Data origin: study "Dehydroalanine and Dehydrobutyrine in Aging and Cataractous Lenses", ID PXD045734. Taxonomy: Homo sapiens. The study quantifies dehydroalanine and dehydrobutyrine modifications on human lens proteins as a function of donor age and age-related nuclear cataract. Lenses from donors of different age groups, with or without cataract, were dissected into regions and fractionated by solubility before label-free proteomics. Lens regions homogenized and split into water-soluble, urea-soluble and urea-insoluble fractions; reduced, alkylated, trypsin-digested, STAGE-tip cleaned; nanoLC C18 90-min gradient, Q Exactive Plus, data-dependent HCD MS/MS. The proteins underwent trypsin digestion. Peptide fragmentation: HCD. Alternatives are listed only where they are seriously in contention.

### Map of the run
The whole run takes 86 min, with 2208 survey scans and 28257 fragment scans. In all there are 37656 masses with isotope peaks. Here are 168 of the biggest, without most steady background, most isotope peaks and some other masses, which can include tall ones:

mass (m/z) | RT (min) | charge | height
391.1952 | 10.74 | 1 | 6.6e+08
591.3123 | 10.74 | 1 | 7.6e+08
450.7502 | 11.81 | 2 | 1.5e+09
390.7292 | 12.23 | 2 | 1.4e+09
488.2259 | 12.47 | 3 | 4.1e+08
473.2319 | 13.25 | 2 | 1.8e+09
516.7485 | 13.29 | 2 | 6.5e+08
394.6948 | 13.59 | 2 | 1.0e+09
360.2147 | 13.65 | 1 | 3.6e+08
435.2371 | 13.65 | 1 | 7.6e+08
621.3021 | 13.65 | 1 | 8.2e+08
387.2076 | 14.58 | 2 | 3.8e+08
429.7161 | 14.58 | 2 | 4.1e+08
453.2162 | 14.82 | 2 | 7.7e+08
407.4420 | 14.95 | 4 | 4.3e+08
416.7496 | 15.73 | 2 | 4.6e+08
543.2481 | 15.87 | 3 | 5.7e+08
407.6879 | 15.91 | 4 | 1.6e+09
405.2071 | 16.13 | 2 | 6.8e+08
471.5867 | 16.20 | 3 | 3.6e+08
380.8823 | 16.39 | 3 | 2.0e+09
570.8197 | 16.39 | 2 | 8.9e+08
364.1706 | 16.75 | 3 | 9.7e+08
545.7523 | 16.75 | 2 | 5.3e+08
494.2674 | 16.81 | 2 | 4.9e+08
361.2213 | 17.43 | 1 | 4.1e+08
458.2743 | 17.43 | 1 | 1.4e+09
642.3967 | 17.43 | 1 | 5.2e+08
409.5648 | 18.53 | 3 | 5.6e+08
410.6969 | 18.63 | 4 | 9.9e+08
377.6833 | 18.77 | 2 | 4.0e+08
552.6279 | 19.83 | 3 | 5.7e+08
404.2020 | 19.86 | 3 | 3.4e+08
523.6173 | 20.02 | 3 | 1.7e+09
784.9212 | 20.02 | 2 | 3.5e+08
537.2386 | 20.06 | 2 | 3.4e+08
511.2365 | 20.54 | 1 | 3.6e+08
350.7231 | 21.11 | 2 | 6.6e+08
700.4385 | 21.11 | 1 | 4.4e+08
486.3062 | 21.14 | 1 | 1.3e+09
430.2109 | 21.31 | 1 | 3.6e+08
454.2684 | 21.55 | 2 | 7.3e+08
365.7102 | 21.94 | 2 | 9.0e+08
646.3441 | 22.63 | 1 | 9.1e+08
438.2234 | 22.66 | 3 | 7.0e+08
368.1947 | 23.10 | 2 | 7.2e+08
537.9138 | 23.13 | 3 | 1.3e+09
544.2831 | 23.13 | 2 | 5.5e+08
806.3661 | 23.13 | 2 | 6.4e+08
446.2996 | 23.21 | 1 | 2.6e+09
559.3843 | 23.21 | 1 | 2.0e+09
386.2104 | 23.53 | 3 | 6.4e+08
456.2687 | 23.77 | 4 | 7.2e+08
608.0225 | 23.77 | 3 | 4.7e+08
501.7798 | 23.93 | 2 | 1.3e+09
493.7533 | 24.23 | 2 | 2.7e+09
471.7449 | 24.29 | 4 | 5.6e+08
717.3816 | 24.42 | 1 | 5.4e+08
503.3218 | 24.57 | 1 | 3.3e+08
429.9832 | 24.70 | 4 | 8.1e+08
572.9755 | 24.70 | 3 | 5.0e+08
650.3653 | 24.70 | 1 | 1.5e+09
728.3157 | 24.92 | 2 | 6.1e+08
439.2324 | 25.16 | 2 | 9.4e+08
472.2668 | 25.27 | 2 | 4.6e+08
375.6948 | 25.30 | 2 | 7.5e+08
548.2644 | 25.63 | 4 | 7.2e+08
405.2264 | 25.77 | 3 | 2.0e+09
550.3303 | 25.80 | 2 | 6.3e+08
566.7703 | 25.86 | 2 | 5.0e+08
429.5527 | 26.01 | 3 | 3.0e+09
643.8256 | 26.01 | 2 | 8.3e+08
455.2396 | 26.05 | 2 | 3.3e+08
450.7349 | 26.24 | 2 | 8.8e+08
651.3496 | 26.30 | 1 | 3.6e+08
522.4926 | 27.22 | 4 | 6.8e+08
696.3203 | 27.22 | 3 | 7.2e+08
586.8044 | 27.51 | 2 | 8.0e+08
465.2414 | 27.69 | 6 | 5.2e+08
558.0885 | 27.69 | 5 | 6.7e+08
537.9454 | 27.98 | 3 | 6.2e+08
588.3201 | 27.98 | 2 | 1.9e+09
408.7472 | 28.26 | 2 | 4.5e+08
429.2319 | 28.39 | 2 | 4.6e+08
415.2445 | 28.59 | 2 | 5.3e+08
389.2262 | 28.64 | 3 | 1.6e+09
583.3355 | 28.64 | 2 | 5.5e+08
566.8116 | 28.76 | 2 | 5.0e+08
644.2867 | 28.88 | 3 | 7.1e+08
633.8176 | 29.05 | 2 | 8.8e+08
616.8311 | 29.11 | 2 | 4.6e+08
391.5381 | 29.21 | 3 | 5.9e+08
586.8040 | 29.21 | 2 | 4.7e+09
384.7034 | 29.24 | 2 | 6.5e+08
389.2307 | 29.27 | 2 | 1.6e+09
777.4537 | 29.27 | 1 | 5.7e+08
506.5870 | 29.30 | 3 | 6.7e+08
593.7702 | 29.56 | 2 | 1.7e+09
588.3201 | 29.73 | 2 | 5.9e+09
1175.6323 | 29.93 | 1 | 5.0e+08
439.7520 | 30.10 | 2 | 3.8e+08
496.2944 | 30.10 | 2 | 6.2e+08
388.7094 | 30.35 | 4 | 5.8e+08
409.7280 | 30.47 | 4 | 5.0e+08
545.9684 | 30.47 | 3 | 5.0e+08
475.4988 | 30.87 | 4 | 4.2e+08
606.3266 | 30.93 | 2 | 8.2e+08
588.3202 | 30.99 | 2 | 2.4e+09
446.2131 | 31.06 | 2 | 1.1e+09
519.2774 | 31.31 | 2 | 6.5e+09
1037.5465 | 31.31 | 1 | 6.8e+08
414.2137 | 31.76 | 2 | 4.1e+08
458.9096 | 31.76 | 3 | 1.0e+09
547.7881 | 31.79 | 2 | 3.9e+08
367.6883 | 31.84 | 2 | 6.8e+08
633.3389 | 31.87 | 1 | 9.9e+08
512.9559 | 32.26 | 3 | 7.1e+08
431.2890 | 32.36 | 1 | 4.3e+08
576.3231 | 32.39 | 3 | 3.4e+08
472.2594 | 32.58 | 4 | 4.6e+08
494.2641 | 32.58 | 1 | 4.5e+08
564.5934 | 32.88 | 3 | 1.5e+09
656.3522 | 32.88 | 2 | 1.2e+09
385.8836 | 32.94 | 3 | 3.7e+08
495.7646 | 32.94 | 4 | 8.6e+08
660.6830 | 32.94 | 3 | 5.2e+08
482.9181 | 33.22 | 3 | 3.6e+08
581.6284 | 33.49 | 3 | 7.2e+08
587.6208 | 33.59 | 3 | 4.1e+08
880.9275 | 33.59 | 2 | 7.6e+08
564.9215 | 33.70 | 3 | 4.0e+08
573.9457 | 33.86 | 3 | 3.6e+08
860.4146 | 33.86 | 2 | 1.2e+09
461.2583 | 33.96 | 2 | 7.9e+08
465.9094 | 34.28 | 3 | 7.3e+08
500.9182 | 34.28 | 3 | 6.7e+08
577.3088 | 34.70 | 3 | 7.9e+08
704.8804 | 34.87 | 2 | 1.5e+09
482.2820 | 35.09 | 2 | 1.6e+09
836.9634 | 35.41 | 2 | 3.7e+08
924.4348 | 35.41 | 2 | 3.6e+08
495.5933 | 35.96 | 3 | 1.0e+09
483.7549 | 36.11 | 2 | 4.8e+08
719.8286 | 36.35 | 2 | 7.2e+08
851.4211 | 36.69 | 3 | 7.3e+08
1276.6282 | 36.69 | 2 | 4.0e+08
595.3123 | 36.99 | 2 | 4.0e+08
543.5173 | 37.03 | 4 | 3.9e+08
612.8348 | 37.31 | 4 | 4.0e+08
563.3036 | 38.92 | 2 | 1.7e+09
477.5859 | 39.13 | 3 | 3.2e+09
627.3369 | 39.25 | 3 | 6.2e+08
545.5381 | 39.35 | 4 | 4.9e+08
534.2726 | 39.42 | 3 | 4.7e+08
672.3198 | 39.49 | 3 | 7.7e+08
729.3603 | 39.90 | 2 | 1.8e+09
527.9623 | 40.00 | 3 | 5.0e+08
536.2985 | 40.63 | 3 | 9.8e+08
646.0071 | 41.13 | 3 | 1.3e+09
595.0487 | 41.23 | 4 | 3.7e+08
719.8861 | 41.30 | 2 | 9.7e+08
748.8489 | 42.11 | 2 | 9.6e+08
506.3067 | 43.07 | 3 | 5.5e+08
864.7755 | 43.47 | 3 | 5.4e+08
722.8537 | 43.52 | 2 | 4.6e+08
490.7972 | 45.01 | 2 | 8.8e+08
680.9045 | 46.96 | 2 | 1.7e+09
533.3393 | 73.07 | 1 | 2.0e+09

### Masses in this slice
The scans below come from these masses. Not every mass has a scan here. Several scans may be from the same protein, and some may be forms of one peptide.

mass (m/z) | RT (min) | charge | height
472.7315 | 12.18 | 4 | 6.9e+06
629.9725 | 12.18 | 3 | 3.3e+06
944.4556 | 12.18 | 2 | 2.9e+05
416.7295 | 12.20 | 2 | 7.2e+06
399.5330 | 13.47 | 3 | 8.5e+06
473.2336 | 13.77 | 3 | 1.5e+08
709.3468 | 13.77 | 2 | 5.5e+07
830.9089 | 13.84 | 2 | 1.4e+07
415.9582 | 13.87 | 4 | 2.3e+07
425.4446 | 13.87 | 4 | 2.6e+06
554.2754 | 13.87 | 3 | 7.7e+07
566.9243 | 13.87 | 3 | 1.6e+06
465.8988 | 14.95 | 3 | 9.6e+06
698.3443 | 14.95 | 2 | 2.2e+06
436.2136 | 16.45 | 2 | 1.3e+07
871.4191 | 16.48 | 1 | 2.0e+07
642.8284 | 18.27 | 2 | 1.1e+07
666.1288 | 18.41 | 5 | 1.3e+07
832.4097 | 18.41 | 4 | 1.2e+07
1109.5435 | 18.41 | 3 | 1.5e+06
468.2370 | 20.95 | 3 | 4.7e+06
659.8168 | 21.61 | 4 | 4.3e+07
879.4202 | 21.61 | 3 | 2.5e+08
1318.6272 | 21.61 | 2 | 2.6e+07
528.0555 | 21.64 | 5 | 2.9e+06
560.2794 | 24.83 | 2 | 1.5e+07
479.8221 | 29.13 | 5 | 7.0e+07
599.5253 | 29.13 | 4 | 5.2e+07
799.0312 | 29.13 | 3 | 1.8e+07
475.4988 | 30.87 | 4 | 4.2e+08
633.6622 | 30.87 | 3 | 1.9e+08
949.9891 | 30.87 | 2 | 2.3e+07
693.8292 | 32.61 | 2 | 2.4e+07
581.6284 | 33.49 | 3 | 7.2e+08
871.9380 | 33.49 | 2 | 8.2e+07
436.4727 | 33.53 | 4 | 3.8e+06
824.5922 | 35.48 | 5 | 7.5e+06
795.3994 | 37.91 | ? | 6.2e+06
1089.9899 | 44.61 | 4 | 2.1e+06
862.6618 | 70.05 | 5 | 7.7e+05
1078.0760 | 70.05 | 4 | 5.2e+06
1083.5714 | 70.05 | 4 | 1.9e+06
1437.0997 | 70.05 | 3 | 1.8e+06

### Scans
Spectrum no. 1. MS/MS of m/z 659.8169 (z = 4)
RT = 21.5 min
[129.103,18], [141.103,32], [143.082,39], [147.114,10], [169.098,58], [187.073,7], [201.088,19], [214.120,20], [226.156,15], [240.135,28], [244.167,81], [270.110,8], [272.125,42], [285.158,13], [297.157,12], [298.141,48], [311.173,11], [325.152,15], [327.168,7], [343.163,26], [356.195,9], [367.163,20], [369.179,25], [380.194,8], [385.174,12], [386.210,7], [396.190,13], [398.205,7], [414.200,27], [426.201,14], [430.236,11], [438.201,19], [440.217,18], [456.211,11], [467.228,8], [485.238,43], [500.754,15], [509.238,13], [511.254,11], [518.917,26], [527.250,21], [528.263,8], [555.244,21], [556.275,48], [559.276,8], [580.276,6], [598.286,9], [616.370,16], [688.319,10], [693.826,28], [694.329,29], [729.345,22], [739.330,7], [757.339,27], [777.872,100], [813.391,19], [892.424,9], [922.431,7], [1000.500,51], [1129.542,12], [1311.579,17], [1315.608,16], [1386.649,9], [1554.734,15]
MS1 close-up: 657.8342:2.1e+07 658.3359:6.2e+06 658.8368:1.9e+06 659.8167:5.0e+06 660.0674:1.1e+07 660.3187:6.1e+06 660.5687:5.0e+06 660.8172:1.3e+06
What it could be: {"AAEAAAAPAESAAPAAGEEPSKEEGEPK": "firm, 99%"}
Assignments: {"129.103": "y1-H2O", "141.103": "internal AP-CO", "143.082": "b2", "147.114": "y1", "169.098": "internal AP", "187.073": "internal GE", "201.088": "internal AE", "214.120": "internal AAA", "226.156": "y2-H2O", "240.135": "internal AAP", "244.167": "y2", "272.125": "b3", "285.158": "internal AAAA", "297.157": "internal PAAG", "298.141": "internal PAE", "311.173": "internal AAAP", "325.152": "b4-H2O", "327.168": "internal SAAP", "343.163": "b4", "369.179": "internal APAE", "385.174": "internal PAES", "396.190": "b5-H2O", "414.200": "b5", "426.201": "internal PAAGE", "430.236": "y4", "456.211": "internal PAESA", "467.228": "b6-H2O", "485.238": "b6", "500.754": "y9(2+)", "518.917": "y15(3+)", "527.250": "internal PAESAA", "555.244": "internal PAAGEE", "556.275": "b7", "559.276": "y5", "688.319": "y6", "693.826": "y13(2+)", "694.329": "y21(3+)", "729.345": "y14(2+)", "777.872": "y15(2+)", "813.391": "y16(2+)", "892.424": "y18(2+)", "922.431": "b11-H2O", "1000.500": "y9", "1129.542": "y10", "1315.608": "y12", "1386.649": "y13", "1554.734": "y15"}

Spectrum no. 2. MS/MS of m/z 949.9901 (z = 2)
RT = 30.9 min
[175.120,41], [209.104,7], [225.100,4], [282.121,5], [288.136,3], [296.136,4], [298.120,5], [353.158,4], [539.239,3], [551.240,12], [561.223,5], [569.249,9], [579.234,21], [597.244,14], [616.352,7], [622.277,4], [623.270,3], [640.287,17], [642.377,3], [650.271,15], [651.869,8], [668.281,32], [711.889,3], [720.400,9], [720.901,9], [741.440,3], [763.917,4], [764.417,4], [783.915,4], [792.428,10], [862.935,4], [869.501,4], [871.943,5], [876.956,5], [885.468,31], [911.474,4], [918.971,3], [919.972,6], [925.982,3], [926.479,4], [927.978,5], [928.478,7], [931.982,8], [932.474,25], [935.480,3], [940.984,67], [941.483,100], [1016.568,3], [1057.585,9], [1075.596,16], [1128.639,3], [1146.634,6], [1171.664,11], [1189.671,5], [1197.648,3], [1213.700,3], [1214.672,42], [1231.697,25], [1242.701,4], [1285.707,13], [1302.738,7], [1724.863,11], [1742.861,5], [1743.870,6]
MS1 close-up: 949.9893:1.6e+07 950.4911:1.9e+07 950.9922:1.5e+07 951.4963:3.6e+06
What it could be: {"EWGSHAPTFQVQSIRR": "good, 90%"}
Assignments: {"175.120": "y1", "209.104": "internal HA", "225.100": "internal SH", "282.121": "internal GSH", "288.136": "a2", "296.136": "internal SHA", "298.120": "b2-H2O", "353.158": "internal GSHA", "569.249": "a5", "579.234": "b5-H2O", "597.244": "b5", "616.352": "y10(2+)", "640.287": "a6", "642.377": "y5-NH3", "650.271": "b6-H2O", "651.869": "y11(2+)", "668.281": "b6", "711.889": "y12-NH3(2+)", "720.400": "y12(2+)", "720.901": "y12(2+) iso1", "741.440": "y6-NH3", "763.917": "y13(2+)", "764.417": "y13(2+) iso1", "783.915": "y14-NH3(2+)", "792.428": "y14(2+)", "862.935": "b15(2+)", "869.501": "y7-NH3", "876.956": "y15-NH3(2+)", "885.468": "y15(2+)", "940.984": "precursor-H2O(2+)", "941.483": "precursor-NH3(2+)", "1016.568": "y8-NH3", "1214.672": "y10-NH3", "1231.697": "y10", "1285.707": "y11-NH3", "1302.738": "y11", "1724.863": "b15"}

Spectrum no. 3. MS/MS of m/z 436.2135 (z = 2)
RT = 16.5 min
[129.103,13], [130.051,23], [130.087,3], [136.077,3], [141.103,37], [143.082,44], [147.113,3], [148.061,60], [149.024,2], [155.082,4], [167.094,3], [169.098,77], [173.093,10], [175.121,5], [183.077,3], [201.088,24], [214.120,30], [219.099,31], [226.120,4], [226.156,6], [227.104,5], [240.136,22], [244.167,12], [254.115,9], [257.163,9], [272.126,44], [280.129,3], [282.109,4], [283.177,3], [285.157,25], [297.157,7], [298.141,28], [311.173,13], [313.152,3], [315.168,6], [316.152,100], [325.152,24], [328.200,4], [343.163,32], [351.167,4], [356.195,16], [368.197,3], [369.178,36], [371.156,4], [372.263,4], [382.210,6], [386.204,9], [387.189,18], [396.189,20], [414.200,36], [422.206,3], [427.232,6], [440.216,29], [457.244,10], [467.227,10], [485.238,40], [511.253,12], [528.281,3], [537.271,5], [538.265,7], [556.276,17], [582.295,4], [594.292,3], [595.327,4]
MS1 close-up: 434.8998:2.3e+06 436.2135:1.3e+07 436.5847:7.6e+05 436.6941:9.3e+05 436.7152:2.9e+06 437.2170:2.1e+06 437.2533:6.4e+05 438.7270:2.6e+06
Against scan 1, this peptide measures about 1764.83 Da lighter. The peaks in common include scan 1's b2, b3, b4, b5, b6 and b7.
What it could be: {"AAEAAAAPAE": "firm, 99%"}
Assignments: {"130.051": "y1-H2O", "141.103": "internal AP-CO", "143.082": "b2", "148.061": "y1", "169.098": "internal AP", "201.088": "y2-H2O", "214.120": "internal AAA", "219.099": "y2", "240.136": "internal AAP", "254.115": "b3-H2O", "272.126": "b3", "285.157": "internal AAAA", "298.141": "y3-H2O", "311.173": "internal AAAP", "315.168": "a4", "316.152": "y3", "325.152": "b4-H2O", "343.163": "b4", "369.178": "y4-H2O", "386.204": "a5", "387.189": "y4", "396.189": "b5-H2O", "414.200": "b5", "440.216": "y5-H2O", "457.244": "a6", "467.227": "b6-H2O", "485.238": "b6", "511.253": "y6-H2O", "528.281": "a7", "538.265": "b7-H2O", "556.276": "b7", "582.295": "y7-H2O"}

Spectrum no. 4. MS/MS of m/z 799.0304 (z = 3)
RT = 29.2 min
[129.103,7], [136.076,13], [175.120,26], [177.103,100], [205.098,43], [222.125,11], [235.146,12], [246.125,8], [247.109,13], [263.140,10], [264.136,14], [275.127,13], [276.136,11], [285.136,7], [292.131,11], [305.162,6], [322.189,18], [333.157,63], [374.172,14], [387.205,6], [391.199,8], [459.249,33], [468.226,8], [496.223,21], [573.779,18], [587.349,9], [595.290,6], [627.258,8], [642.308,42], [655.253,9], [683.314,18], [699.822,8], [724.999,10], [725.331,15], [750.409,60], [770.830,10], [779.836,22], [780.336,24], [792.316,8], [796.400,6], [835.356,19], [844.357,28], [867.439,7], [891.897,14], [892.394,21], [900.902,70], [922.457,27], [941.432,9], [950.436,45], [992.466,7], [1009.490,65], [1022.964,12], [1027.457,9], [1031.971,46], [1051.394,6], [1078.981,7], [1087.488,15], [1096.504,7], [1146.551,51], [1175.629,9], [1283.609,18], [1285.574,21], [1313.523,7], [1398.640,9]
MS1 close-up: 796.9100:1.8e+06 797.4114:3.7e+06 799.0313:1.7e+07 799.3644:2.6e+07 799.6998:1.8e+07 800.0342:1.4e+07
What it could be: {"GFQYVLEC(cam)DHHSGDYKHFR": "firm, 99%"}
Assignments: {"136.076": "Y immonium", "175.120": "y1", "177.103": "a2", "205.098": "b2", "235.146": "internal YV-CO", "263.140": "internal YV", "264.136": "internal QY-CO", "275.127": "internal HH", "276.136": "internal FQ", "285.136": "internal HF", "292.131": "internal QY", "305.162": "a3", "322.189": "y2", "333.157": "b3", "391.199": "internal QYV", "459.249": "y3", "468.226": "a4", "496.223": "b4", "573.779": "y9(2+)", "587.349": "y4", "595.290": "b5", "642.308": "y10(2+)", "699.822": "y11(2+)", "750.409": "y5", "770.830": "y12-H2O(2+)", "779.836": "y12(2+)", "780.336": "y12(2+) iso1", "835.356": "y13-H2O(2+)", "844.357": "y13(2+)", "891.897": "y14-H2O(2+)", "892.394": "y14-NH3(2+)", "900.902": "y14(2+)", "922.457": "y7", "941.432": "y15-H2O(2+)", "950.436": "y15(2+)", "992.466": "y8-NH3", "1009.490": "y8", "1022.964": "y16-H2O(2+)", "1031.971": "y16(2+)", "1087.488": "y17-NH3(2+)", "1146.551": "y9", "1283.609": "y10", "1398.640": "y11"}

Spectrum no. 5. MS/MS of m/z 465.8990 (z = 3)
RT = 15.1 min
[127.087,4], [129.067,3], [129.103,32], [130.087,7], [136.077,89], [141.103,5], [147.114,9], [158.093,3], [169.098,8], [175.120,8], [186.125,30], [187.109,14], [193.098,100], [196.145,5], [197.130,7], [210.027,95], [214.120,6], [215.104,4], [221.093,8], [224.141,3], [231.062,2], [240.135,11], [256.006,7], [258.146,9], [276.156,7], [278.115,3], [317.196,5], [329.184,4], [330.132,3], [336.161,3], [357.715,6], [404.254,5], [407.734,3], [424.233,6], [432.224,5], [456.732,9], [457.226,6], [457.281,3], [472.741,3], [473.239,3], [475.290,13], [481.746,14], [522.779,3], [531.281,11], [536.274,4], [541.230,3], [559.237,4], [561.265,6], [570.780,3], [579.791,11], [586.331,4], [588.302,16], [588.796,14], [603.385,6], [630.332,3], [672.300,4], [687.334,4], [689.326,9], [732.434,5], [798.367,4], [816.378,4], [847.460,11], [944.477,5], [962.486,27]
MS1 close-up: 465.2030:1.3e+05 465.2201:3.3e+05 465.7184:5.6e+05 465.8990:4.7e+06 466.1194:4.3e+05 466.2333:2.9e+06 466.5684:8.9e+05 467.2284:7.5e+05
What it could be: {"GYNVN(deam)DEKAKEK": "firm, 99%"}
Assignments: {"129.103": "y1-H2O", "130.087": "y1-NH3", "136.077": "Y immonium", "147.114": "y1", "186.125": "internal NV-CO", "187.109": "internal VN(deam)-CO", "193.098": "a2", "214.120": "internal NV", "215.104": "internal VN(deam)", "221.093": "b2", "231.062": "internal N(deam)D", "258.146": "y2-H2O", "276.156": "y2", "278.115": "internal YN", "329.184": "internal EKA", "330.132": "internal VN(deam)D", "357.715": "y6-H2O(2+)", "404.254": "y3", "424.233": "y7(2+)", "457.281": "y4-H2O", "472.741": "y8-H2O(2+)", "473.239": "y8-NH3(2+)", "475.290": "y4", "481.746": "y8(2+)", "531.281": "y9(2+)", "579.791": "y10-NH3(2+)", "588.302": "y10(2+)", "603.385": "y5", "732.434": "y6", "847.460": "y7", "944.477": "y8-H2O", "962.486": "y8"}

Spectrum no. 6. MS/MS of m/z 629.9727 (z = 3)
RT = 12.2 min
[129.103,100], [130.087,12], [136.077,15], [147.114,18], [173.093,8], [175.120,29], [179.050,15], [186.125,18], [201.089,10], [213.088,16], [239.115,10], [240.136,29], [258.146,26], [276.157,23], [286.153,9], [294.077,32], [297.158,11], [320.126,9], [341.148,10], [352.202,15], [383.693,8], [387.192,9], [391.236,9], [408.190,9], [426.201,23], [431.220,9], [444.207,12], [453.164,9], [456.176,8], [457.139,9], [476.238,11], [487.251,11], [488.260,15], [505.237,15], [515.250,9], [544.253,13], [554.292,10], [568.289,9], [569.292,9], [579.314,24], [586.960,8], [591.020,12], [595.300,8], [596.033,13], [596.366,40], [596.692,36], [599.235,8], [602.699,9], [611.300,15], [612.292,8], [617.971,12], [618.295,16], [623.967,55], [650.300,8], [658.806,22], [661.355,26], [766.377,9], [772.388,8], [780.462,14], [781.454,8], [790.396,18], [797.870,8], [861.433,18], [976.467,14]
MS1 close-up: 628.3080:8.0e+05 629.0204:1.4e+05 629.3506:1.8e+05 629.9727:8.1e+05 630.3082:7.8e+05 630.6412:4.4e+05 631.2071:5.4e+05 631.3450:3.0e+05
What it could be: {"EGKEKPDQDAEGKAEEK": "firm, 99%"}
Assignments: {"129.103": "y1-H2O", "130.087": "y1-NH3", "147.114": "y1", "258.146": "y2-H2O", "276.157": "y2", "297.158": "b3-H2O", "341.148": "internal PDQ", "383.693": "b7-H2O(2+)", "387.192": "y3-H2O", "426.201": "b4-H2O", "431.220": "y8(2+)", "444.207": "b4", "456.176": "internal PDQD", "476.238": "y4", "505.237": "b9-H2O(2+)", "544.253": "y10-NH3(2+)", "554.292": "b5-H2O", "586.960": "y16(3+)", "623.967": "precursor-H2O(3+)", "650.300": "y12-NH3(2+)", "658.806": "y12(2+)", "661.355": "y6", "766.377": "b7-H2O", "772.388": "y7-H2O", "790.396": "y7", "797.870": "b15-H2O(2+)", "861.433": "y8", "976.467": "y9"}

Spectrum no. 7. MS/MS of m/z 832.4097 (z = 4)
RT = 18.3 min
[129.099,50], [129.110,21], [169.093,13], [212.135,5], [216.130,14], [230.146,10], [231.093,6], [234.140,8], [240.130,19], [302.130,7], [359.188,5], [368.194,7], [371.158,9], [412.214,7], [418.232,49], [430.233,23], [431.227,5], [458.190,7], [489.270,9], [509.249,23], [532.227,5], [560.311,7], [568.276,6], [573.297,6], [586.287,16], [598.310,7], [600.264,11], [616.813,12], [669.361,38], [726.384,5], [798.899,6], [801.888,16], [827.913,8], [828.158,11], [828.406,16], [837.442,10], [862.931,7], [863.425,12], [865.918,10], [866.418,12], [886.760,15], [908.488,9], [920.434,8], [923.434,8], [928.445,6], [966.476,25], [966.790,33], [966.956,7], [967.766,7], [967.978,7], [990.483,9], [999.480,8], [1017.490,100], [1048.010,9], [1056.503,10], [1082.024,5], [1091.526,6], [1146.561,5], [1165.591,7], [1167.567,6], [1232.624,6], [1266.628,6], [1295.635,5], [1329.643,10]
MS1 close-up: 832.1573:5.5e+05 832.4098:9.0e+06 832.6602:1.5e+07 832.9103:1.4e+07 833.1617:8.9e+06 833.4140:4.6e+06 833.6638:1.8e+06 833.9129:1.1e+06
What it could be: {"KTEAPAAPAAQETKSDGAPASDSKPGSSEAAPSSK": "firm, 99%"}
Assignments: {"359.188": "b3", "368.194": "internal PAAQ", "371.158": "internal PASD", "412.214": "b4-H2O", "418.232": "y4", "430.233": "b4", "458.190": "internal PASDS", "489.270": "y5", "509.249": "y11(2+)", "560.311": "y6", "573.297": "y12(2+)", "586.287": "internal PASDSK", "616.813": "y13(2+)", "669.361": "b7", "798.899": "b16(2+)", "801.888": "y17(2+)", "827.913": "precursor-H2O(4+)", "828.158": "precursor-NH3(4+)", "828.406": "y18-H2O(2+)", "837.442": "b9", "862.931": "b18(2+)", "863.425": "y9", "865.918": "y19(2+)", "866.418": "y19(2+) iso1", "886.760": "y28(3+)", "908.488": "b10", "920.434": "y10", "923.434": "y20(2+)", "966.476": "y31(3+)", "966.956": "y21(2+)", "990.483": "b21(2+)", "999.480": "y11-H2O", "1017.490": "y11", "1048.010": "b22(2+)", "1091.526": "b23(2+)", "1146.561": "b24-H2O(2+)", "1165.591": "b12", "1232.624": "y13", "1266.628": "b13", "1329.643": "y28(2+)"}

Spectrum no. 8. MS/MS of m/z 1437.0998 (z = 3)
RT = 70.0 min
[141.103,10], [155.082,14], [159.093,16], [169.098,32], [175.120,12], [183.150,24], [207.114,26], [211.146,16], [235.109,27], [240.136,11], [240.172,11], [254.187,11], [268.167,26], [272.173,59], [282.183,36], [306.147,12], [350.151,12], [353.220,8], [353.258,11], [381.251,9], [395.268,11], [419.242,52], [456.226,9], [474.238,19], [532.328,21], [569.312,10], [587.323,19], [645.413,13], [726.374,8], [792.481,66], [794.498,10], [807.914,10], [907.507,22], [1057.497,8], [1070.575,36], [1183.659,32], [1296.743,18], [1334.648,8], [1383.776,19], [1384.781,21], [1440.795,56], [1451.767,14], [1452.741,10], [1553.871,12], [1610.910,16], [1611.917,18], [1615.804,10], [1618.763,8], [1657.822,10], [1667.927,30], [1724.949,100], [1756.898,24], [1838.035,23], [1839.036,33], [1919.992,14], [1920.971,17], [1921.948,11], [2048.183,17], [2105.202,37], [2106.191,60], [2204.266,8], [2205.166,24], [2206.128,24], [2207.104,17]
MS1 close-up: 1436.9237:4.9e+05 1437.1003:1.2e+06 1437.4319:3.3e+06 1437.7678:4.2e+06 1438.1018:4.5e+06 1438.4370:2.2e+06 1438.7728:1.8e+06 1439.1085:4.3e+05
What it could be: {"SFAPAILTGNFTNHWVYWVGPIIGGGLGSLLYDFLLFPR": "firm, 99%"}
Assignments: {"141.103": "internal AP-CO", "155.082": "internal GP", "159.093": "W immonium", "169.098": "internal AP", "175.120": "y1", "183.150": "internal PI-CO", "207.114": "a2", "211.146": "internal PI", "235.109": "b2", "240.136": "internal APA", "268.167": "internal GPI", "272.173": "y2", "282.183": "internal PAI", "306.147": "b3", "350.151": "internal YW", "353.220": "internal APAI", "381.251": "internal GPII", "395.268": "internal PAIL", "419.242": "y3", "456.226": "b5-H2O", "474.238": "b5", "532.328": "y4", "569.312": "b6-H2O", "587.323": "b6", "645.413": "y5", "792.481": "y6", "907.507": "y7", "1070.575": "y8", "1183.659": "y9", "1296.743": "y10", "1383.776": "y11", "1384.781": "y11 iso1", "1440.795": "y12", "1553.871": "y13", "1610.910": "y14", "1611.917": "y14 iso1", "1657.822": "b15", "1667.927": "y15", "1724.949": "y16", "1756.898": "b16", "1838.035": "y17", "1839.036": "y17 iso1", "2048.183": "y19", "2105.202": "y20", "2106.191": "y20 iso1", "2204.266": "y21"}

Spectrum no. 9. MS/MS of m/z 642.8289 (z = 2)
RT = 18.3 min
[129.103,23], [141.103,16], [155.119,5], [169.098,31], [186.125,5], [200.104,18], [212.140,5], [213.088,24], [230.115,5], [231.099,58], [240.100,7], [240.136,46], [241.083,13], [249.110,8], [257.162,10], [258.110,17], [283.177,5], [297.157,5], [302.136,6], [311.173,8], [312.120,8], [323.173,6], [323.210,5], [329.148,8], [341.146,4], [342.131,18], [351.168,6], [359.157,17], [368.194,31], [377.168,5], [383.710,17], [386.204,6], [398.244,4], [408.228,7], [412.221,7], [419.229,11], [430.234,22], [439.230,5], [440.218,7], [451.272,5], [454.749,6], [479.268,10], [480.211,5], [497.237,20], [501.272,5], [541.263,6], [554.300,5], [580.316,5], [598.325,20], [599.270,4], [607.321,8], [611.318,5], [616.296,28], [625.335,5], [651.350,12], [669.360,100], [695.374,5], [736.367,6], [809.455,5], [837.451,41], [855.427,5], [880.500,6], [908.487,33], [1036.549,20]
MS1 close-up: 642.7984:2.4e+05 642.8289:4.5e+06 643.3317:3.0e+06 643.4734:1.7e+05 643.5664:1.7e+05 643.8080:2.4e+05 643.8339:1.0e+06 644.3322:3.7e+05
Against scan 7, this peptide measures about 2041.97 Da lighter. Shared peaks include scan 7's b4, b7, b9 and b10.
What it could be: {"KTEAPAAPAAQET": "firm, 99%"}
Assignments: {"141.103": "internal AP-CO", "169.098": "internal AP", "200.104": "internal AQ", "212.140": "b2-H2O", "230.115": "internal QE-CO", "231.099": "y2-H2O", "240.100": "internal QE-H2O", "240.136": "internal APA", "249.110": "y2", "258.110": "internal QE", "302.136": "internal TEA", "311.173": "internal APAA", "329.148": "internal AQE", "359.157": "y3-H2O", "368.194": "internal PAAQ", "377.168": "y3", "383.710": "b8(2+)", "408.228": "internal PAAPA", "412.221": "b4-H2O", "419.229": "b9(2+)", "430.234": "b4", "454.749": "b10(2+)", "497.237": "internal PAAQE", "580.316": "b6-H2O", "598.325": "b6", "599.270": "y6-NH3", "616.296": "y6", "651.350": "b7-H2O", "669.360": "b7", "809.455": "a9", "837.451": "b9", "855.427": "y9", "908.487": "b10", "1036.549": "b11"}

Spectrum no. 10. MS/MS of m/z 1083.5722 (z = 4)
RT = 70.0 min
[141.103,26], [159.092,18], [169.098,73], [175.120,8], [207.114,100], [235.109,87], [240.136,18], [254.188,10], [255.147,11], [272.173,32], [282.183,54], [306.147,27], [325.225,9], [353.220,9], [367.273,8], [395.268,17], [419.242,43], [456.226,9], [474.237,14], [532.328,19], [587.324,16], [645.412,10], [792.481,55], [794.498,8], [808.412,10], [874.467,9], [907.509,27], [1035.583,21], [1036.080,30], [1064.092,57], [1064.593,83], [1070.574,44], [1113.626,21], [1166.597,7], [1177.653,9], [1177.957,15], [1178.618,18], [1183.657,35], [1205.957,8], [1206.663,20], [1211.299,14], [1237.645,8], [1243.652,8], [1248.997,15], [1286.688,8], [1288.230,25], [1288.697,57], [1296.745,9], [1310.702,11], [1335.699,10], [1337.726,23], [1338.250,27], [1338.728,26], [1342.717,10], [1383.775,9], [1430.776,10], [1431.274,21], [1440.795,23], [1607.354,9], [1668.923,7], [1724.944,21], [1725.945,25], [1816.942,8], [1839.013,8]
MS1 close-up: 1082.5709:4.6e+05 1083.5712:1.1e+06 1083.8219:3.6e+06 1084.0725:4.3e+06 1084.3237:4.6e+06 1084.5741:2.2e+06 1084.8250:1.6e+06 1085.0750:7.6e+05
What it could be: no confident match

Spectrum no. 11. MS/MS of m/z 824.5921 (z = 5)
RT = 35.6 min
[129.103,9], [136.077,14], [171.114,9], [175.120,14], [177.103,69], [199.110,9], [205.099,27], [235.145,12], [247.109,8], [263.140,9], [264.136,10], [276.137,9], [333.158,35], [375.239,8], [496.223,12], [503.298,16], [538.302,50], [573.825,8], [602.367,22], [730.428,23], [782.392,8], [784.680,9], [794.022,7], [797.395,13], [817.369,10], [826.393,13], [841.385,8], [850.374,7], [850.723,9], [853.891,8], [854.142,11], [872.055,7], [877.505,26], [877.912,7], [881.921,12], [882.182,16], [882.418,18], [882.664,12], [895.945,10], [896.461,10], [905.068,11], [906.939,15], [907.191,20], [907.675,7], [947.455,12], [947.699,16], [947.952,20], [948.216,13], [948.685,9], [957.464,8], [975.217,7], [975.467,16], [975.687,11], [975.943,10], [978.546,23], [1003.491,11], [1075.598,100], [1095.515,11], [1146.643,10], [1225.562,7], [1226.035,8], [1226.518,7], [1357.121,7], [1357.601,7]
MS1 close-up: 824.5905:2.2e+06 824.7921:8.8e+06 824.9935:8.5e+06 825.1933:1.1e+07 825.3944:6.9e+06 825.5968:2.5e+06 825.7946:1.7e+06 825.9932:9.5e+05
Compared with scan 4, this peptide measures about 1723.85 Da heavier. The peaks in common include that scan's b2, b3, b4 and y1.
What it could be: {"GFQYVLEC(cam)DHHSGDYKHFREWGSHAPTFQVQSIR": "good, 90%"}
Assignments: {"136.077": "Y immonium", "171.114": "internal PT-CO", "175.120": "y1", "177.103": "a2", "199.110": "internal PT", "205.099": "b2", "235.145": "internal YV-CO", "263.140": "internal YV", "276.137": "internal FQ", "333.158": "b3", "375.239": "y3", "496.223": "b4", "503.298": "y4", "538.302": "y9(2+)", "573.825": "y10(2+)", "602.367": "y5", "730.428": "y6", "978.546": "y8", "1075.598": "y9", "1146.643": "y10"}

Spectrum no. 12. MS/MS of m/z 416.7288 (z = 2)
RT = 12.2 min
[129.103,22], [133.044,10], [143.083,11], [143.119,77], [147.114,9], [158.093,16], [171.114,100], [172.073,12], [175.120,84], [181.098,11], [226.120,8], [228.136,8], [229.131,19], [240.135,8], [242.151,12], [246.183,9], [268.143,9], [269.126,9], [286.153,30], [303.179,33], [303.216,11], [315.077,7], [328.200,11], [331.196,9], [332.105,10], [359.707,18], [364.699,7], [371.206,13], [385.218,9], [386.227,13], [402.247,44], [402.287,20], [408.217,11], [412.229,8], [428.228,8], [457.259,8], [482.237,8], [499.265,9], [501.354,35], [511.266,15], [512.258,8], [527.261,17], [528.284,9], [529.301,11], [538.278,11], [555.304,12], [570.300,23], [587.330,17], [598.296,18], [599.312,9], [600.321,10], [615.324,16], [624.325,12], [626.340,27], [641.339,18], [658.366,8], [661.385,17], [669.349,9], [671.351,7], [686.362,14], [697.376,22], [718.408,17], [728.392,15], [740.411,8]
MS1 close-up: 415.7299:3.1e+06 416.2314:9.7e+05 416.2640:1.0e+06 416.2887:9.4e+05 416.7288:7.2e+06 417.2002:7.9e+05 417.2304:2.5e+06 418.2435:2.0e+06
What it could be: {"NGC(cam)VVKR": "firm, 99%"}
Assignments: {"133.044": "C(cam) immonium", "158.093": "y1-NH3", "172.073": "b2", "175.120": "y1", "303.216": "y2", "315.077": "b3-NH3", "331.196": "y5(2+)", "332.105": "b3", "359.707": "y6(2+)", "402.287": "y3", "408.217": "precursor-NH3(2+)", "501.354": "y4", "661.385": "y5", "718.408": "y6"}

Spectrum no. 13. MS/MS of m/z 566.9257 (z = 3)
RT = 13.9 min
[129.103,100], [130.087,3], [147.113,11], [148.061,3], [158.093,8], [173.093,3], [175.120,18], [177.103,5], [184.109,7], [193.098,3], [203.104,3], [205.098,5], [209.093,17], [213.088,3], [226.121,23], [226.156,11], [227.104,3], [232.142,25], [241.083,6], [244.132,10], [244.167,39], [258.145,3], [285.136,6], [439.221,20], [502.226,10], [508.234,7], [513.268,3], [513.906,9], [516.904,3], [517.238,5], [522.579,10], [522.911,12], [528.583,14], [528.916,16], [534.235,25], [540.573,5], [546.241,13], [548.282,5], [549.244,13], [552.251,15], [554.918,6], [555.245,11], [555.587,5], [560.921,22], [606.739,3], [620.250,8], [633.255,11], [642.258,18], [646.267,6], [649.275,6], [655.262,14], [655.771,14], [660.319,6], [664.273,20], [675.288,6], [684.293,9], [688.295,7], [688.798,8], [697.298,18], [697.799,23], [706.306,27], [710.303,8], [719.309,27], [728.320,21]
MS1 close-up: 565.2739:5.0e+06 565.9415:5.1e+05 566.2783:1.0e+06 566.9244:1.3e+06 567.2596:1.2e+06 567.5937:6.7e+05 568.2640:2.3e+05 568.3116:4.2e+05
What it could be: {"DKKAEGAATEEEGTPK plus a calcium ion in place of two protons (+37.947 Da), site not determined": "tentative, 40%", "anything else": "tentative, 60%"}
Assignments: {"129.103": "y1-H2O", "130.087": "y1-NH3", "147.113": "y1", "226.121": "b2-H2O", "226.156": "y2-H2O", "227.104": "b2-NH3", "244.132": "b2", "244.167": "y2", "513.268": "y5-H2O", "528.583": "y15(3+)", "528.916": "y15(3+) iso1", "560.921": "precursor-H2O(3+)", "620.250": "y12-NH3(2+)", "649.275": "b12(2+)", "655.262": "y13-H2O(2+)", "660.319": "y6", "664.273": "y13(2+)", "719.309": "y14-H2O(2+)", "728.320": "y14(2+)"}

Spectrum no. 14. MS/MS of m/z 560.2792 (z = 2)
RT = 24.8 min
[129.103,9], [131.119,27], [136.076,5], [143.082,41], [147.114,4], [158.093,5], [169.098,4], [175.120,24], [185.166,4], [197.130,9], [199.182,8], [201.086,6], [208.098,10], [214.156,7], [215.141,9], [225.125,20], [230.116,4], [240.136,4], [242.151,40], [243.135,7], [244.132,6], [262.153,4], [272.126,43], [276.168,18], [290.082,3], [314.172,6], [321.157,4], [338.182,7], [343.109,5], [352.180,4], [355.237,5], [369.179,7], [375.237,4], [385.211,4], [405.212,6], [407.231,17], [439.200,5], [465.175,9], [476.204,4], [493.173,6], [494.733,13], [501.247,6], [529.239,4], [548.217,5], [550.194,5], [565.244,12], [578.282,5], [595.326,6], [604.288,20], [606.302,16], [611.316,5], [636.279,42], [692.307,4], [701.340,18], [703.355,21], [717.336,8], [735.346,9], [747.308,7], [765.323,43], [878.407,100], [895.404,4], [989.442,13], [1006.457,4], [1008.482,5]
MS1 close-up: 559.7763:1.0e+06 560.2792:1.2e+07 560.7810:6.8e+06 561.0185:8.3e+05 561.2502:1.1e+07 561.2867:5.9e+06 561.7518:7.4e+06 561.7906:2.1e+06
What it could be: {"LQLEAC(cam)ETR": "firm, 99%"}
Assignments: {"158.093": "y1-NH3", "175.120": "y1", "201.086": "internal EA", "214.156": "a2", "215.141": "internal LE-CO", "225.125": "b2-NH3", "242.151": "b2", "243.135": "internal LE", "276.168": "y2", "290.082": "internal C(cam)E", "314.172": "internal LEA", "355.237": "b3", "405.212": "y3", "494.733": "y8-H2O(2+)", "548.217": "y4-NH3", "565.244": "y4", "636.279": "y5", "747.308": "y6-H2O", "765.323": "y6", "878.407": "y7", "989.442": "y8-NH3"}

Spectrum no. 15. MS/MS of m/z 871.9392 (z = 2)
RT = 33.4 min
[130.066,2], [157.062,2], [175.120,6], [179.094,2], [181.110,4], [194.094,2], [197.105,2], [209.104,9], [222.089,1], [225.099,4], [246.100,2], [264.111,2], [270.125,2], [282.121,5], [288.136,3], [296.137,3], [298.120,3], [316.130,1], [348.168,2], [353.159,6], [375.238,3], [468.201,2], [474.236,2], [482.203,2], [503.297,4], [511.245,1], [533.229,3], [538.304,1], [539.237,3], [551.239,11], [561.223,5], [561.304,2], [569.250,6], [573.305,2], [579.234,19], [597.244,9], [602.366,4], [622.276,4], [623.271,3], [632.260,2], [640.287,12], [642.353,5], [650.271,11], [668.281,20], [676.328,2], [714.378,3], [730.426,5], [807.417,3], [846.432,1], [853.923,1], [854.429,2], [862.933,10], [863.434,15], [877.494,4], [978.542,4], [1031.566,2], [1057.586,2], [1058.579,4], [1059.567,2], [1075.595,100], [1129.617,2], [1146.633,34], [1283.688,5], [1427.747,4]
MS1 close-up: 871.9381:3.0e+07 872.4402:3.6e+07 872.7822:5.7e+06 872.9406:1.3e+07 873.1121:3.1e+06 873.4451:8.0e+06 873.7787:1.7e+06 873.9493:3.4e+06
Compared with scan 2, the neutral mass is about 156.10 Da lighter. Recurring here: that scan's b5, b6 and y1. Moved by the same mass, divided by the ion's charge: scan 2's y10 to 1075.595 (y9 here), y10(2+) to 538.304 (y9(2+) here), y11 to 1146.633 (y10 here), y12(2+) to 642.353 (y11(2+) here), y14(2+) to 714.378 (y13(2+) here).
What it could be: {"EWGSHAPTFQVQSIR": "firm, 99%"}
Assignments: {"175.120": "y1", "181.110": "internal HA-CO", "197.105": "internal SH-CO", "209.104": "internal HA", "225.099": "internal SH", "264.111": "internal GSH-H2O", "282.121": "internal GSH", "288.136": "a2", "296.137": "internal SHA", "298.120": "b2-H2O", "316.130": "b2", "353.159": "internal GSHA", "375.238": "y3", "468.201": "internal WGSH", "474.236": "internal PTFQ", "503.297": "y4", "538.304": "y9(2+)", "569.250": "a5", "573.305": "internal PTFQV", "579.234": "b5-H2O", "597.244": "b5", "602.366": "y5", "640.287": "a6", "642.353": "y11(2+)", "650.271": "b6-H2O", "668.281": "b6", "714.378": "y13(2+)", "730.426": "y6", "807.417": "y14(2+)", "862.933": "precursor-H2O(2+)", "863.434": "precursor-NH3(2+)", "877.494": "y7", "978.542": "y8", "1057.586": "y9-H2O", "1058.579": "y9-NH3", "1075.595": "y9", "1146.633": "y10", "1283.688": "y11", "1427.747": "y13"}

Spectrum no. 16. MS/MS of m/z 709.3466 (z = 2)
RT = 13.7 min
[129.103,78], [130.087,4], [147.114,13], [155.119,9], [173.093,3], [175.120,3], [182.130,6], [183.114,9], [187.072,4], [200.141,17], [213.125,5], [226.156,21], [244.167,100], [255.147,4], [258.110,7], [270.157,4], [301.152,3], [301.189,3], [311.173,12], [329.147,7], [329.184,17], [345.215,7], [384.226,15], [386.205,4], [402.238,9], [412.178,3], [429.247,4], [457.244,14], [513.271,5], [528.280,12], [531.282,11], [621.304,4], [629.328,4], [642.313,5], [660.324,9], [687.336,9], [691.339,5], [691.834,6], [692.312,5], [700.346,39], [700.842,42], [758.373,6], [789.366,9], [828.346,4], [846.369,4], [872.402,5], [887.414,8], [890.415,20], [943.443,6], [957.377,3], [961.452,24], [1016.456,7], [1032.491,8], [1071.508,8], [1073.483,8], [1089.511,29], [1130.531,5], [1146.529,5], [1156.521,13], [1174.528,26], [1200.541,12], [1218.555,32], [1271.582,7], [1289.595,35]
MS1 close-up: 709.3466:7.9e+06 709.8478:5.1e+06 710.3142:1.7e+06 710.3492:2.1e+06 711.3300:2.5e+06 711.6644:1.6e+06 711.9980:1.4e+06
What it could be: {"KAEGAATEEEGTPK": "firm, 99%"}
Assignments: {"129.103": "y1-H2O", "130.087": "y1-NH3", "147.114": "y1", "173.093": "internal AT", "182.130": "b2-H2O", "183.114": "b2-NH3", "187.072": "internal EG", "200.141": "b2", "226.156": "y2-H2O", "244.167": "y2", "258.110": "internal AEG", "301.152": "internal GAAT", "301.189": "a3", "311.173": "b3-H2O", "329.147": "internal AEGA", "329.184": "b3", "345.215": "y3", "384.226": "y4-H2O", "386.205": "b4", "402.238": "y4", "429.247": "a5", "457.244": "b5", "513.271": "y5-H2O", "528.280": "b6", "531.282": "y5", "629.328": "b7", "642.313": "y6-H2O", "660.324": "y6", "700.346": "precursor-H2O(2+)", "700.842": "precursor-H2O(2+) iso1", "758.373": "b8", "789.366": "y7", "872.402": "y8-H2O", "887.414": "b9", "890.415": "y8", "943.443": "y9-H2O", "961.452": "y9", "1016.456": "b10", "1032.491": "y10", "1071.508": "y11-H2O", "1073.483": "b11", "1089.511": "y11", "1146.529": "a12", "1156.521": "b12-H2O", "1174.528": "b12", "1200.541": "y12-H2O", "1218.555": "y12", "1271.582": "b13", "1289.595": "y13"}

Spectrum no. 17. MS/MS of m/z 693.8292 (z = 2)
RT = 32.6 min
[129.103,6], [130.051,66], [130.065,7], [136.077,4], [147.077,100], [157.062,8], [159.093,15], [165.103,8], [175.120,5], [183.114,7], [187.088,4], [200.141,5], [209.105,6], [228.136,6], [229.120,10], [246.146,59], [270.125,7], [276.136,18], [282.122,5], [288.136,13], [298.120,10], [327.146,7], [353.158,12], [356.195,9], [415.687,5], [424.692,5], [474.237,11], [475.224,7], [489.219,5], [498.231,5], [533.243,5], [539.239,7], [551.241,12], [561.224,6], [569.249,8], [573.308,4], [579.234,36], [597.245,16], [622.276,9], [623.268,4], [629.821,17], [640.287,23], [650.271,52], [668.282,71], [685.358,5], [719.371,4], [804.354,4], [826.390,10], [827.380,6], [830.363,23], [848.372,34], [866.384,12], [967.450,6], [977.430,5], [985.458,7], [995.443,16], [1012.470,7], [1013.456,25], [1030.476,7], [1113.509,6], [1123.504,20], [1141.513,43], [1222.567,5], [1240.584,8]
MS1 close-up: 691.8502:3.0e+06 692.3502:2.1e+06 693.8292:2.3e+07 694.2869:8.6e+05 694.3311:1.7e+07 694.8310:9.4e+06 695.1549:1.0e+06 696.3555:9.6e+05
Against scan 15, this peptide measures about 356.22 Da lighter. The peaks in common include that scan's b5 and b6. Moved by the same mass: that scan's y4 to 147.077 (y1 here), y5 to 246.146 (y2 here), y9 to 719.371 (y6 here).
What it could be: {"EWGSHAPTFQVQ": "firm, 99%"}
Assignments: {"130.051": "y1-NH3", "147.077": "y1", "159.093": "W immonium", "209.105": "internal HA", "228.136": "y2-H2O", "229.120": "y2-NH3", "246.146": "y2", "276.136": "internal FQ", "282.122": "internal GSH", "288.136": "a2", "298.120": "b2-H2O", "353.158": "internal GSHA", "356.195": "y3-H2O", "424.692": "b8-H2O(2+)", "474.237": "internal PTFQ", "569.249": "a5", "573.308": "internal PTFQV", "579.234": "b5-H2O", "597.245": "b5", "640.287": "a6", "650.271": "b6-H2O", "668.282": "b6", "719.371": "y6", "848.372": "b8-H2O", "866.384": "b8", "985.458": "a9", "995.443": "b9-H2O", "1013.456": "b9", "1123.504": "b10-H2O", "1141.513": "b10", "1222.567": "b11-H2O", "1240.584": "b11"}

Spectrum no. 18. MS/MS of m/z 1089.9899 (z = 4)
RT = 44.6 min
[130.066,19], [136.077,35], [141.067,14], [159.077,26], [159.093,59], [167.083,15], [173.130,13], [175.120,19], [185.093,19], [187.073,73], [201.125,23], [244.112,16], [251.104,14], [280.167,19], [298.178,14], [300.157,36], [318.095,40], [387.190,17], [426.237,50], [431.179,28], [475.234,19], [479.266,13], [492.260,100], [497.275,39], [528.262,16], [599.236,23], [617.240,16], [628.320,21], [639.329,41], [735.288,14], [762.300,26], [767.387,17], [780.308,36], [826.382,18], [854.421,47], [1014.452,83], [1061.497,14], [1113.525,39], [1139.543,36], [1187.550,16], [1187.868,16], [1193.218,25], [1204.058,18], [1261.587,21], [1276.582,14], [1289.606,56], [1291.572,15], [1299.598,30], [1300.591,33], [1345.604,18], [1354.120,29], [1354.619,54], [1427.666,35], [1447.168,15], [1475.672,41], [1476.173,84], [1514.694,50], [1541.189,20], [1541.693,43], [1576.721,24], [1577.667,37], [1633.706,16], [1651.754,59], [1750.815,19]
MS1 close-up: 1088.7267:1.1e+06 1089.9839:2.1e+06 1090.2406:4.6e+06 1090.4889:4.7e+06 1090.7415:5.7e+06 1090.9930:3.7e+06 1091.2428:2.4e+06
What it could be: {"GELSDDYPSLQAMGWEGNEVGSFHVHSGAWVC(cam)SQFPGYR": "firm, 99%"}
Assignments: {"136.077": "Y immonium", "159.077": "a2", "159.093": "W immonium", "167.083": "internal PS-H2O", "173.130": "internal LS-CO", "175.120": "y1", "185.093": "internal PS", "187.073": "b2", "201.125": "internal LS", "244.112": "internal GW", "280.167": "internal PSL-H2O", "298.178": "internal PSL", "300.157": "b3", "318.095": "internal SDD", "387.190": "b4", "426.237": "internal PSLQ", "431.179": "internal LSDD", "475.234": "y4-NH3", "492.260": "y4", "497.275": "internal PSLQA", "599.236": "b6-H2O", "617.240": "b6", "628.320": "internal PSLQAM", "639.329": "y5", "762.300": "b7-H2O", "767.387": "y6", "780.308": "b7", "826.382": "y14(2+)", "854.421": "y7", "1014.452": "y8", "1061.497": "y18(2+)", "1113.525": "y9", "1139.543": "y20(2+)", "1193.218": "y32(3+)", "1204.058": "y21(2+)", "1276.582": "b12", "1289.606": "y23(2+)", "1299.598": "y10", "1300.591": "y10 iso1", "1345.604": "y24-NH3(2+)", "1354.120": "y24(2+)", "1354.619": "y24(2+) iso1", "1427.666": "y12", "1447.168": "y25(2+)", "1475.672": "y26(2+)", "1476.173": "y26(2+) iso1", "1514.694": "y13", "1541.189": "y27(2+)", "1541.693": "y27(2+) iso1", "1576.721": "y28(2+)", "1633.706": "b15-NH3", "1651.754": "y14", "1750.815": "y15"}

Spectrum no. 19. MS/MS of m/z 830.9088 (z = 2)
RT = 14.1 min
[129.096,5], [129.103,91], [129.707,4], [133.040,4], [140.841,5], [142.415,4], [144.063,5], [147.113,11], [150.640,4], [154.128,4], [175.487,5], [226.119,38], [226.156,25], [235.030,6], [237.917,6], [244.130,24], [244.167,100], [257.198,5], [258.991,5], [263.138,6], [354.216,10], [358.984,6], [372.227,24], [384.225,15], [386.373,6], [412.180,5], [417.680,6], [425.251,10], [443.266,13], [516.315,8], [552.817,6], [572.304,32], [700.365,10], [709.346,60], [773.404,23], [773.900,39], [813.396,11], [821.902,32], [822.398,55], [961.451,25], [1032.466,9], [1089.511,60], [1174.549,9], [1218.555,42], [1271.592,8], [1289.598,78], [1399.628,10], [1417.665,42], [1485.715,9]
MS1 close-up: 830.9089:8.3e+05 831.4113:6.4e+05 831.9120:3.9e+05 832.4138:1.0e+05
Relative to scan 16, the neutral mass is about 243.12 Da heavier. Shared peaks include that scan's y1, y2, y9, y11, y12 and y13. Moved by the same mass: scan 16's b2 to 443.266 (b4 here), b3 to 572.304 (b5 here), b5 to 700.365 (b7 here), b12 to 1417.665 (b14 here).
What it could be: {"DKKAEGAATEEEGTPK": "firm, 99%"}
Assignments: {"129.103": "y1-H2O", "147.113": "y1", "226.119": "b2-H2O", "226.156": "y2-H2O", "244.130": "b2", "244.167": "y2", "257.198": "internal KK", "354.216": "b3-H2O", "372.227": "b3", "384.225": "y4-H2O", "425.251": "b4-H2O", "443.266": "b4", "572.304": "b5", "700.365": "b7", "709.346": "y14(2+)", "773.404": "y15(2+)", "773.900": "y15(2+) iso1", "821.902": "precursor-H2O(2+)", "822.398": "precursor-NH3(2+)", "961.451": "y9", "1089.511": "y11", "1218.555": "y12", "1271.592": "y13-H2O", "1289.598": "y13", "1399.628": "b14-H2O", "1417.665": "b14"}

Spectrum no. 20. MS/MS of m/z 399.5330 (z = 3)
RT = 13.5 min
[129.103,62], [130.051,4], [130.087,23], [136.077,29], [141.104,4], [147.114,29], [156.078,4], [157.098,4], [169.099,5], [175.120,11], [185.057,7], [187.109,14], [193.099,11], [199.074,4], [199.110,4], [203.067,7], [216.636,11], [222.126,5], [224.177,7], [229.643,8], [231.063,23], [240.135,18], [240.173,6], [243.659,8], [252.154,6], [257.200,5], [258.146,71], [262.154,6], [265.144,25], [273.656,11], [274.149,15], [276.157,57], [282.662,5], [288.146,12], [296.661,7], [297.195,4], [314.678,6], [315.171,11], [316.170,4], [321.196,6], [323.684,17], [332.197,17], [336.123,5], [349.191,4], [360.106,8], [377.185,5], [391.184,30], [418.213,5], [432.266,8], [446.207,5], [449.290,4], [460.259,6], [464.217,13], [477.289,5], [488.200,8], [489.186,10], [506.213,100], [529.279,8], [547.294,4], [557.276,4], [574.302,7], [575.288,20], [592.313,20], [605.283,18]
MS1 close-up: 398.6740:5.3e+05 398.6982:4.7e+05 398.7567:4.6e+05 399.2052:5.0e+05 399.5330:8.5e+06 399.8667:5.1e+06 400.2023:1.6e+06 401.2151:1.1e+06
What it could be: {"KKGYN(deam)VN(deam)DEK": "firm, 98%"}
Assignments: {"129.103": "b2(2+)", "130.087": "y1-NH3", "136.077": "Y immonium", "147.114": "y1", "203.067": "internal N(deam)D-CO", "231.063": "internal N(deam)D", "240.173": "b2-NH3", "257.200": "b2", "258.146": "y2-H2O", "276.157": "y2", "288.146": "b5-NH3(2+)", "296.661": "b5(2+)", "297.195": "b3-NH3", "336.123": "internal GYN(deam)", "349.191": "internal KGY", "360.106": "internal N(deam)DE", "391.184": "y3", "449.290": "a4", "460.259": "b4-NH3", "464.217": "internal KGYN(deam)", "477.289": "b4", "488.200": "y4-H2O", "489.186": "y4-NH3", "506.213": "y4", "574.302": "b5-H2O", "575.288": "b5-NH3", "592.313": "b5", "605.283": "y5"}

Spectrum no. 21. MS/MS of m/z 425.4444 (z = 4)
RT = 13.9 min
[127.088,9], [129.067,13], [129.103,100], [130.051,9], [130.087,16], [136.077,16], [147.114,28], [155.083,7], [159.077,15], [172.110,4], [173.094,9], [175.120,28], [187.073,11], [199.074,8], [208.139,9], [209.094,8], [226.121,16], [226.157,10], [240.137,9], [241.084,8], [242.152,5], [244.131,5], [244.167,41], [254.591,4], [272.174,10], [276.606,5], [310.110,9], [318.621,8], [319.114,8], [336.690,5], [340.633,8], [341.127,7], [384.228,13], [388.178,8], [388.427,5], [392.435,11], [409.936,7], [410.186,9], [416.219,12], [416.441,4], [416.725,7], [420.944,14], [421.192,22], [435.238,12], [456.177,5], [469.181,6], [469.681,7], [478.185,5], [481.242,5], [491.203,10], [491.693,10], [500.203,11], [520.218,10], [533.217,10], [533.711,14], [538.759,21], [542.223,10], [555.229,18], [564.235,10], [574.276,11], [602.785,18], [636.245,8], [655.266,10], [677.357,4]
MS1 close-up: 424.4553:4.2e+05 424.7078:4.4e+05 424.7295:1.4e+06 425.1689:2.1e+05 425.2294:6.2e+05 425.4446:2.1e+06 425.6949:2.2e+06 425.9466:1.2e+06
What it could be: {"DKKAEGAATEEEGTPK, carrying a calcium ion in place of two protons (+37.947 Da) at an undetermined site": "tentative, 40%", "anything else": "tentative, 60%"}
Assignments: {"129.103": "y1-H2O", "130.087": "y1-NH3", "147.114": "y1", "226.121": "b2-H2O", "226.157": "y2-H2O", "244.131": "b2", "244.167": "y2", "384.228": "y4-H2O", "420.944": "precursor-H2O(4+)", "421.192": "precursor-NH3(4+)", "491.203": "y9-H2O(2+)", "491.693": "y9-NH3(2+)", "500.203": "y9(2+)", "555.229": "y11-H2O(2+)", "564.235": "y11(2+)", "655.266": "y13-H2O(2+)"}

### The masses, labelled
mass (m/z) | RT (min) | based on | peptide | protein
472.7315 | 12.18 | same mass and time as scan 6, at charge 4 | EGKEKPDQDAEGKAEEK | BASP1
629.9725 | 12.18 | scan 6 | EGKEKPDQDAEGKAEEK | BASP1
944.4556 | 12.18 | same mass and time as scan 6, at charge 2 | EGKEKPDQDAEGKAEEK | BASP1
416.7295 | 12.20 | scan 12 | NGC(cam)VVKR | GPX4
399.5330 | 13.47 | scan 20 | KKGYN(deam)VN(deam)DEK | BASP1
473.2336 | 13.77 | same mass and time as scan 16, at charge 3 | KAEGAATEEEGTPK | BASP1
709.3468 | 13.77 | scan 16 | KAEGAATEEEGTPK | BASP1
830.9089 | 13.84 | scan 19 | DKKAEGAATEEEGTPK | BASP1
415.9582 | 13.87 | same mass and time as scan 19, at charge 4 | DKKAEGAATEEEGTPK | BASP1
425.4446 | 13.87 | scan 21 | DKKAEGAATEEEGTPK + a calcium ion in place of two protons (+37.947 Da) (site open) (only a guess) | BASP1, if the peptide is right
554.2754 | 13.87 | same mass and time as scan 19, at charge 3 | DKKAEGAATEEEGTPK | BASP1
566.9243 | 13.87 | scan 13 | DKKAEGAATEEEGTPK and a calcium ion in place of two protons (+37.947 Da), position not fixed by the fragments (only a guess) | BASP1, if the peptide is right
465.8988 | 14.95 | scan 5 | GYNVN(deam)DEKAKEK | BASP1
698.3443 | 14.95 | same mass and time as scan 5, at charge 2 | GYNVN(deam)DEKAKEK | BASP1
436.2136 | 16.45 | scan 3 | AAEAAAAPAE | BASP1
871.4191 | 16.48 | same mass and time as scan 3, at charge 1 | AAEAAAAPAE | BASP1
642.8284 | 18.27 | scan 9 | KTEAPAAPAAQET | BASP1
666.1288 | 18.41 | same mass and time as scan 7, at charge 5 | KTEAPAAPAAQETKSDGAPASDSKPGSSEAAPSSK | BASP1
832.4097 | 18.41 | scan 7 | KTEAPAAPAAQETKSDGAPASDSKPGSSEAAPSSK | BASP1
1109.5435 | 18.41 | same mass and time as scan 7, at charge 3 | KTEAPAAPAAQETKSDGAPASDSKPGSSEAAPSSK | BASP1
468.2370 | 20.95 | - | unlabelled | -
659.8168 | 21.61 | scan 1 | AAEAAAAPAESAAPAAGEEPSKEEGEPK | BASP1
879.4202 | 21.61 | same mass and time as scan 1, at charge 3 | AAEAAAAPAESAAPAAGEEPSKEEGEPK | BASP1
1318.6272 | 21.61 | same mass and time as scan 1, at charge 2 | AAEAAAAPAESAAPAAGEEPSKEEGEPK | BASP1
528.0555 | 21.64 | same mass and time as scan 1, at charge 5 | AAEAAAAPAESAAPAAGEEPSKEEGEPK | BASP1
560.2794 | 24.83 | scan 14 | LQLEAC(cam)ETR | PLEC
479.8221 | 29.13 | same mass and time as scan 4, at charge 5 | GFQYVLEC(cam)DHHSGDYKHFR | CRYBA4
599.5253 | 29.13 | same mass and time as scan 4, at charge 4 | GFQYVLEC(cam)DHHSGDYKHFR | CRYBA4
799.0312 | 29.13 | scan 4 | GFQYVLEC(cam)DHHSGDYKHFR | CRYBA4
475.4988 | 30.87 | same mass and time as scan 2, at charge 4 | EWGSHAPTFQVQSIRR | CRYBA4
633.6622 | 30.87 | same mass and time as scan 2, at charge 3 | EWGSHAPTFQVQSIRR | CRYBA4
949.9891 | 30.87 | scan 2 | EWGSHAPTFQVQSIRR | CRYBA4
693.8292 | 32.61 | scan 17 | EWGSHAPTFQVQ | CRYBA4
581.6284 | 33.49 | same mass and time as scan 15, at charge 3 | EWGSHAPTFQVQSIR | CRYBA4
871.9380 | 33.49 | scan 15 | EWGSHAPTFQVQSIR | CRYBA4
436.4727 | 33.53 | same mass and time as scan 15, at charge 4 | EWGSHAPTFQVQSIR | CRYBA4
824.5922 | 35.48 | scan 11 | GFQYVLEC(cam)DHHSGDYKHFREWGSHAPTFQVQSIR | CRYBA4
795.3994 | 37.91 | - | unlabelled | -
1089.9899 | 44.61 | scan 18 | GELSDDYPSLQAMGWEGNEVGSFHVHSGAWVC(cam)SQFPGYR | CRYBA4
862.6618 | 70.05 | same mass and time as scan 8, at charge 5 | SFAPAILTGNFTNHWVYWVGPIIGGGLGSLLYDFLLFPR | MIP
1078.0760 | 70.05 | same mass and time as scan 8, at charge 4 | SFAPAILTGNFTNHWVYWVGPIIGGGLGSLLYDFLLFPR | MIP
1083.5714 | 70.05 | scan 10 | unlabelled | -
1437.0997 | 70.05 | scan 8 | SFAPAILTGNFTNHWVYWVGPIIGGGLGSLLYDFLLFPR | MIP

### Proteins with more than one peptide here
- Scans 1, 3, 5, 6, 7, 9, 16, 19 and 20: 9 peptides of Brain acid soluble protein 1 (BASP1, P80723). These scans cover residues 9-38, 53-69 and 122-184 of its 227 residues. Scans 13 and 21 may belong here too.
- Scans 2, 4, 11, 15, 17 and 18: 6 peptides of Beta-crystallin A4 (CRYBA4, P53673). These scans cover residues 120-193 of its 196 residues.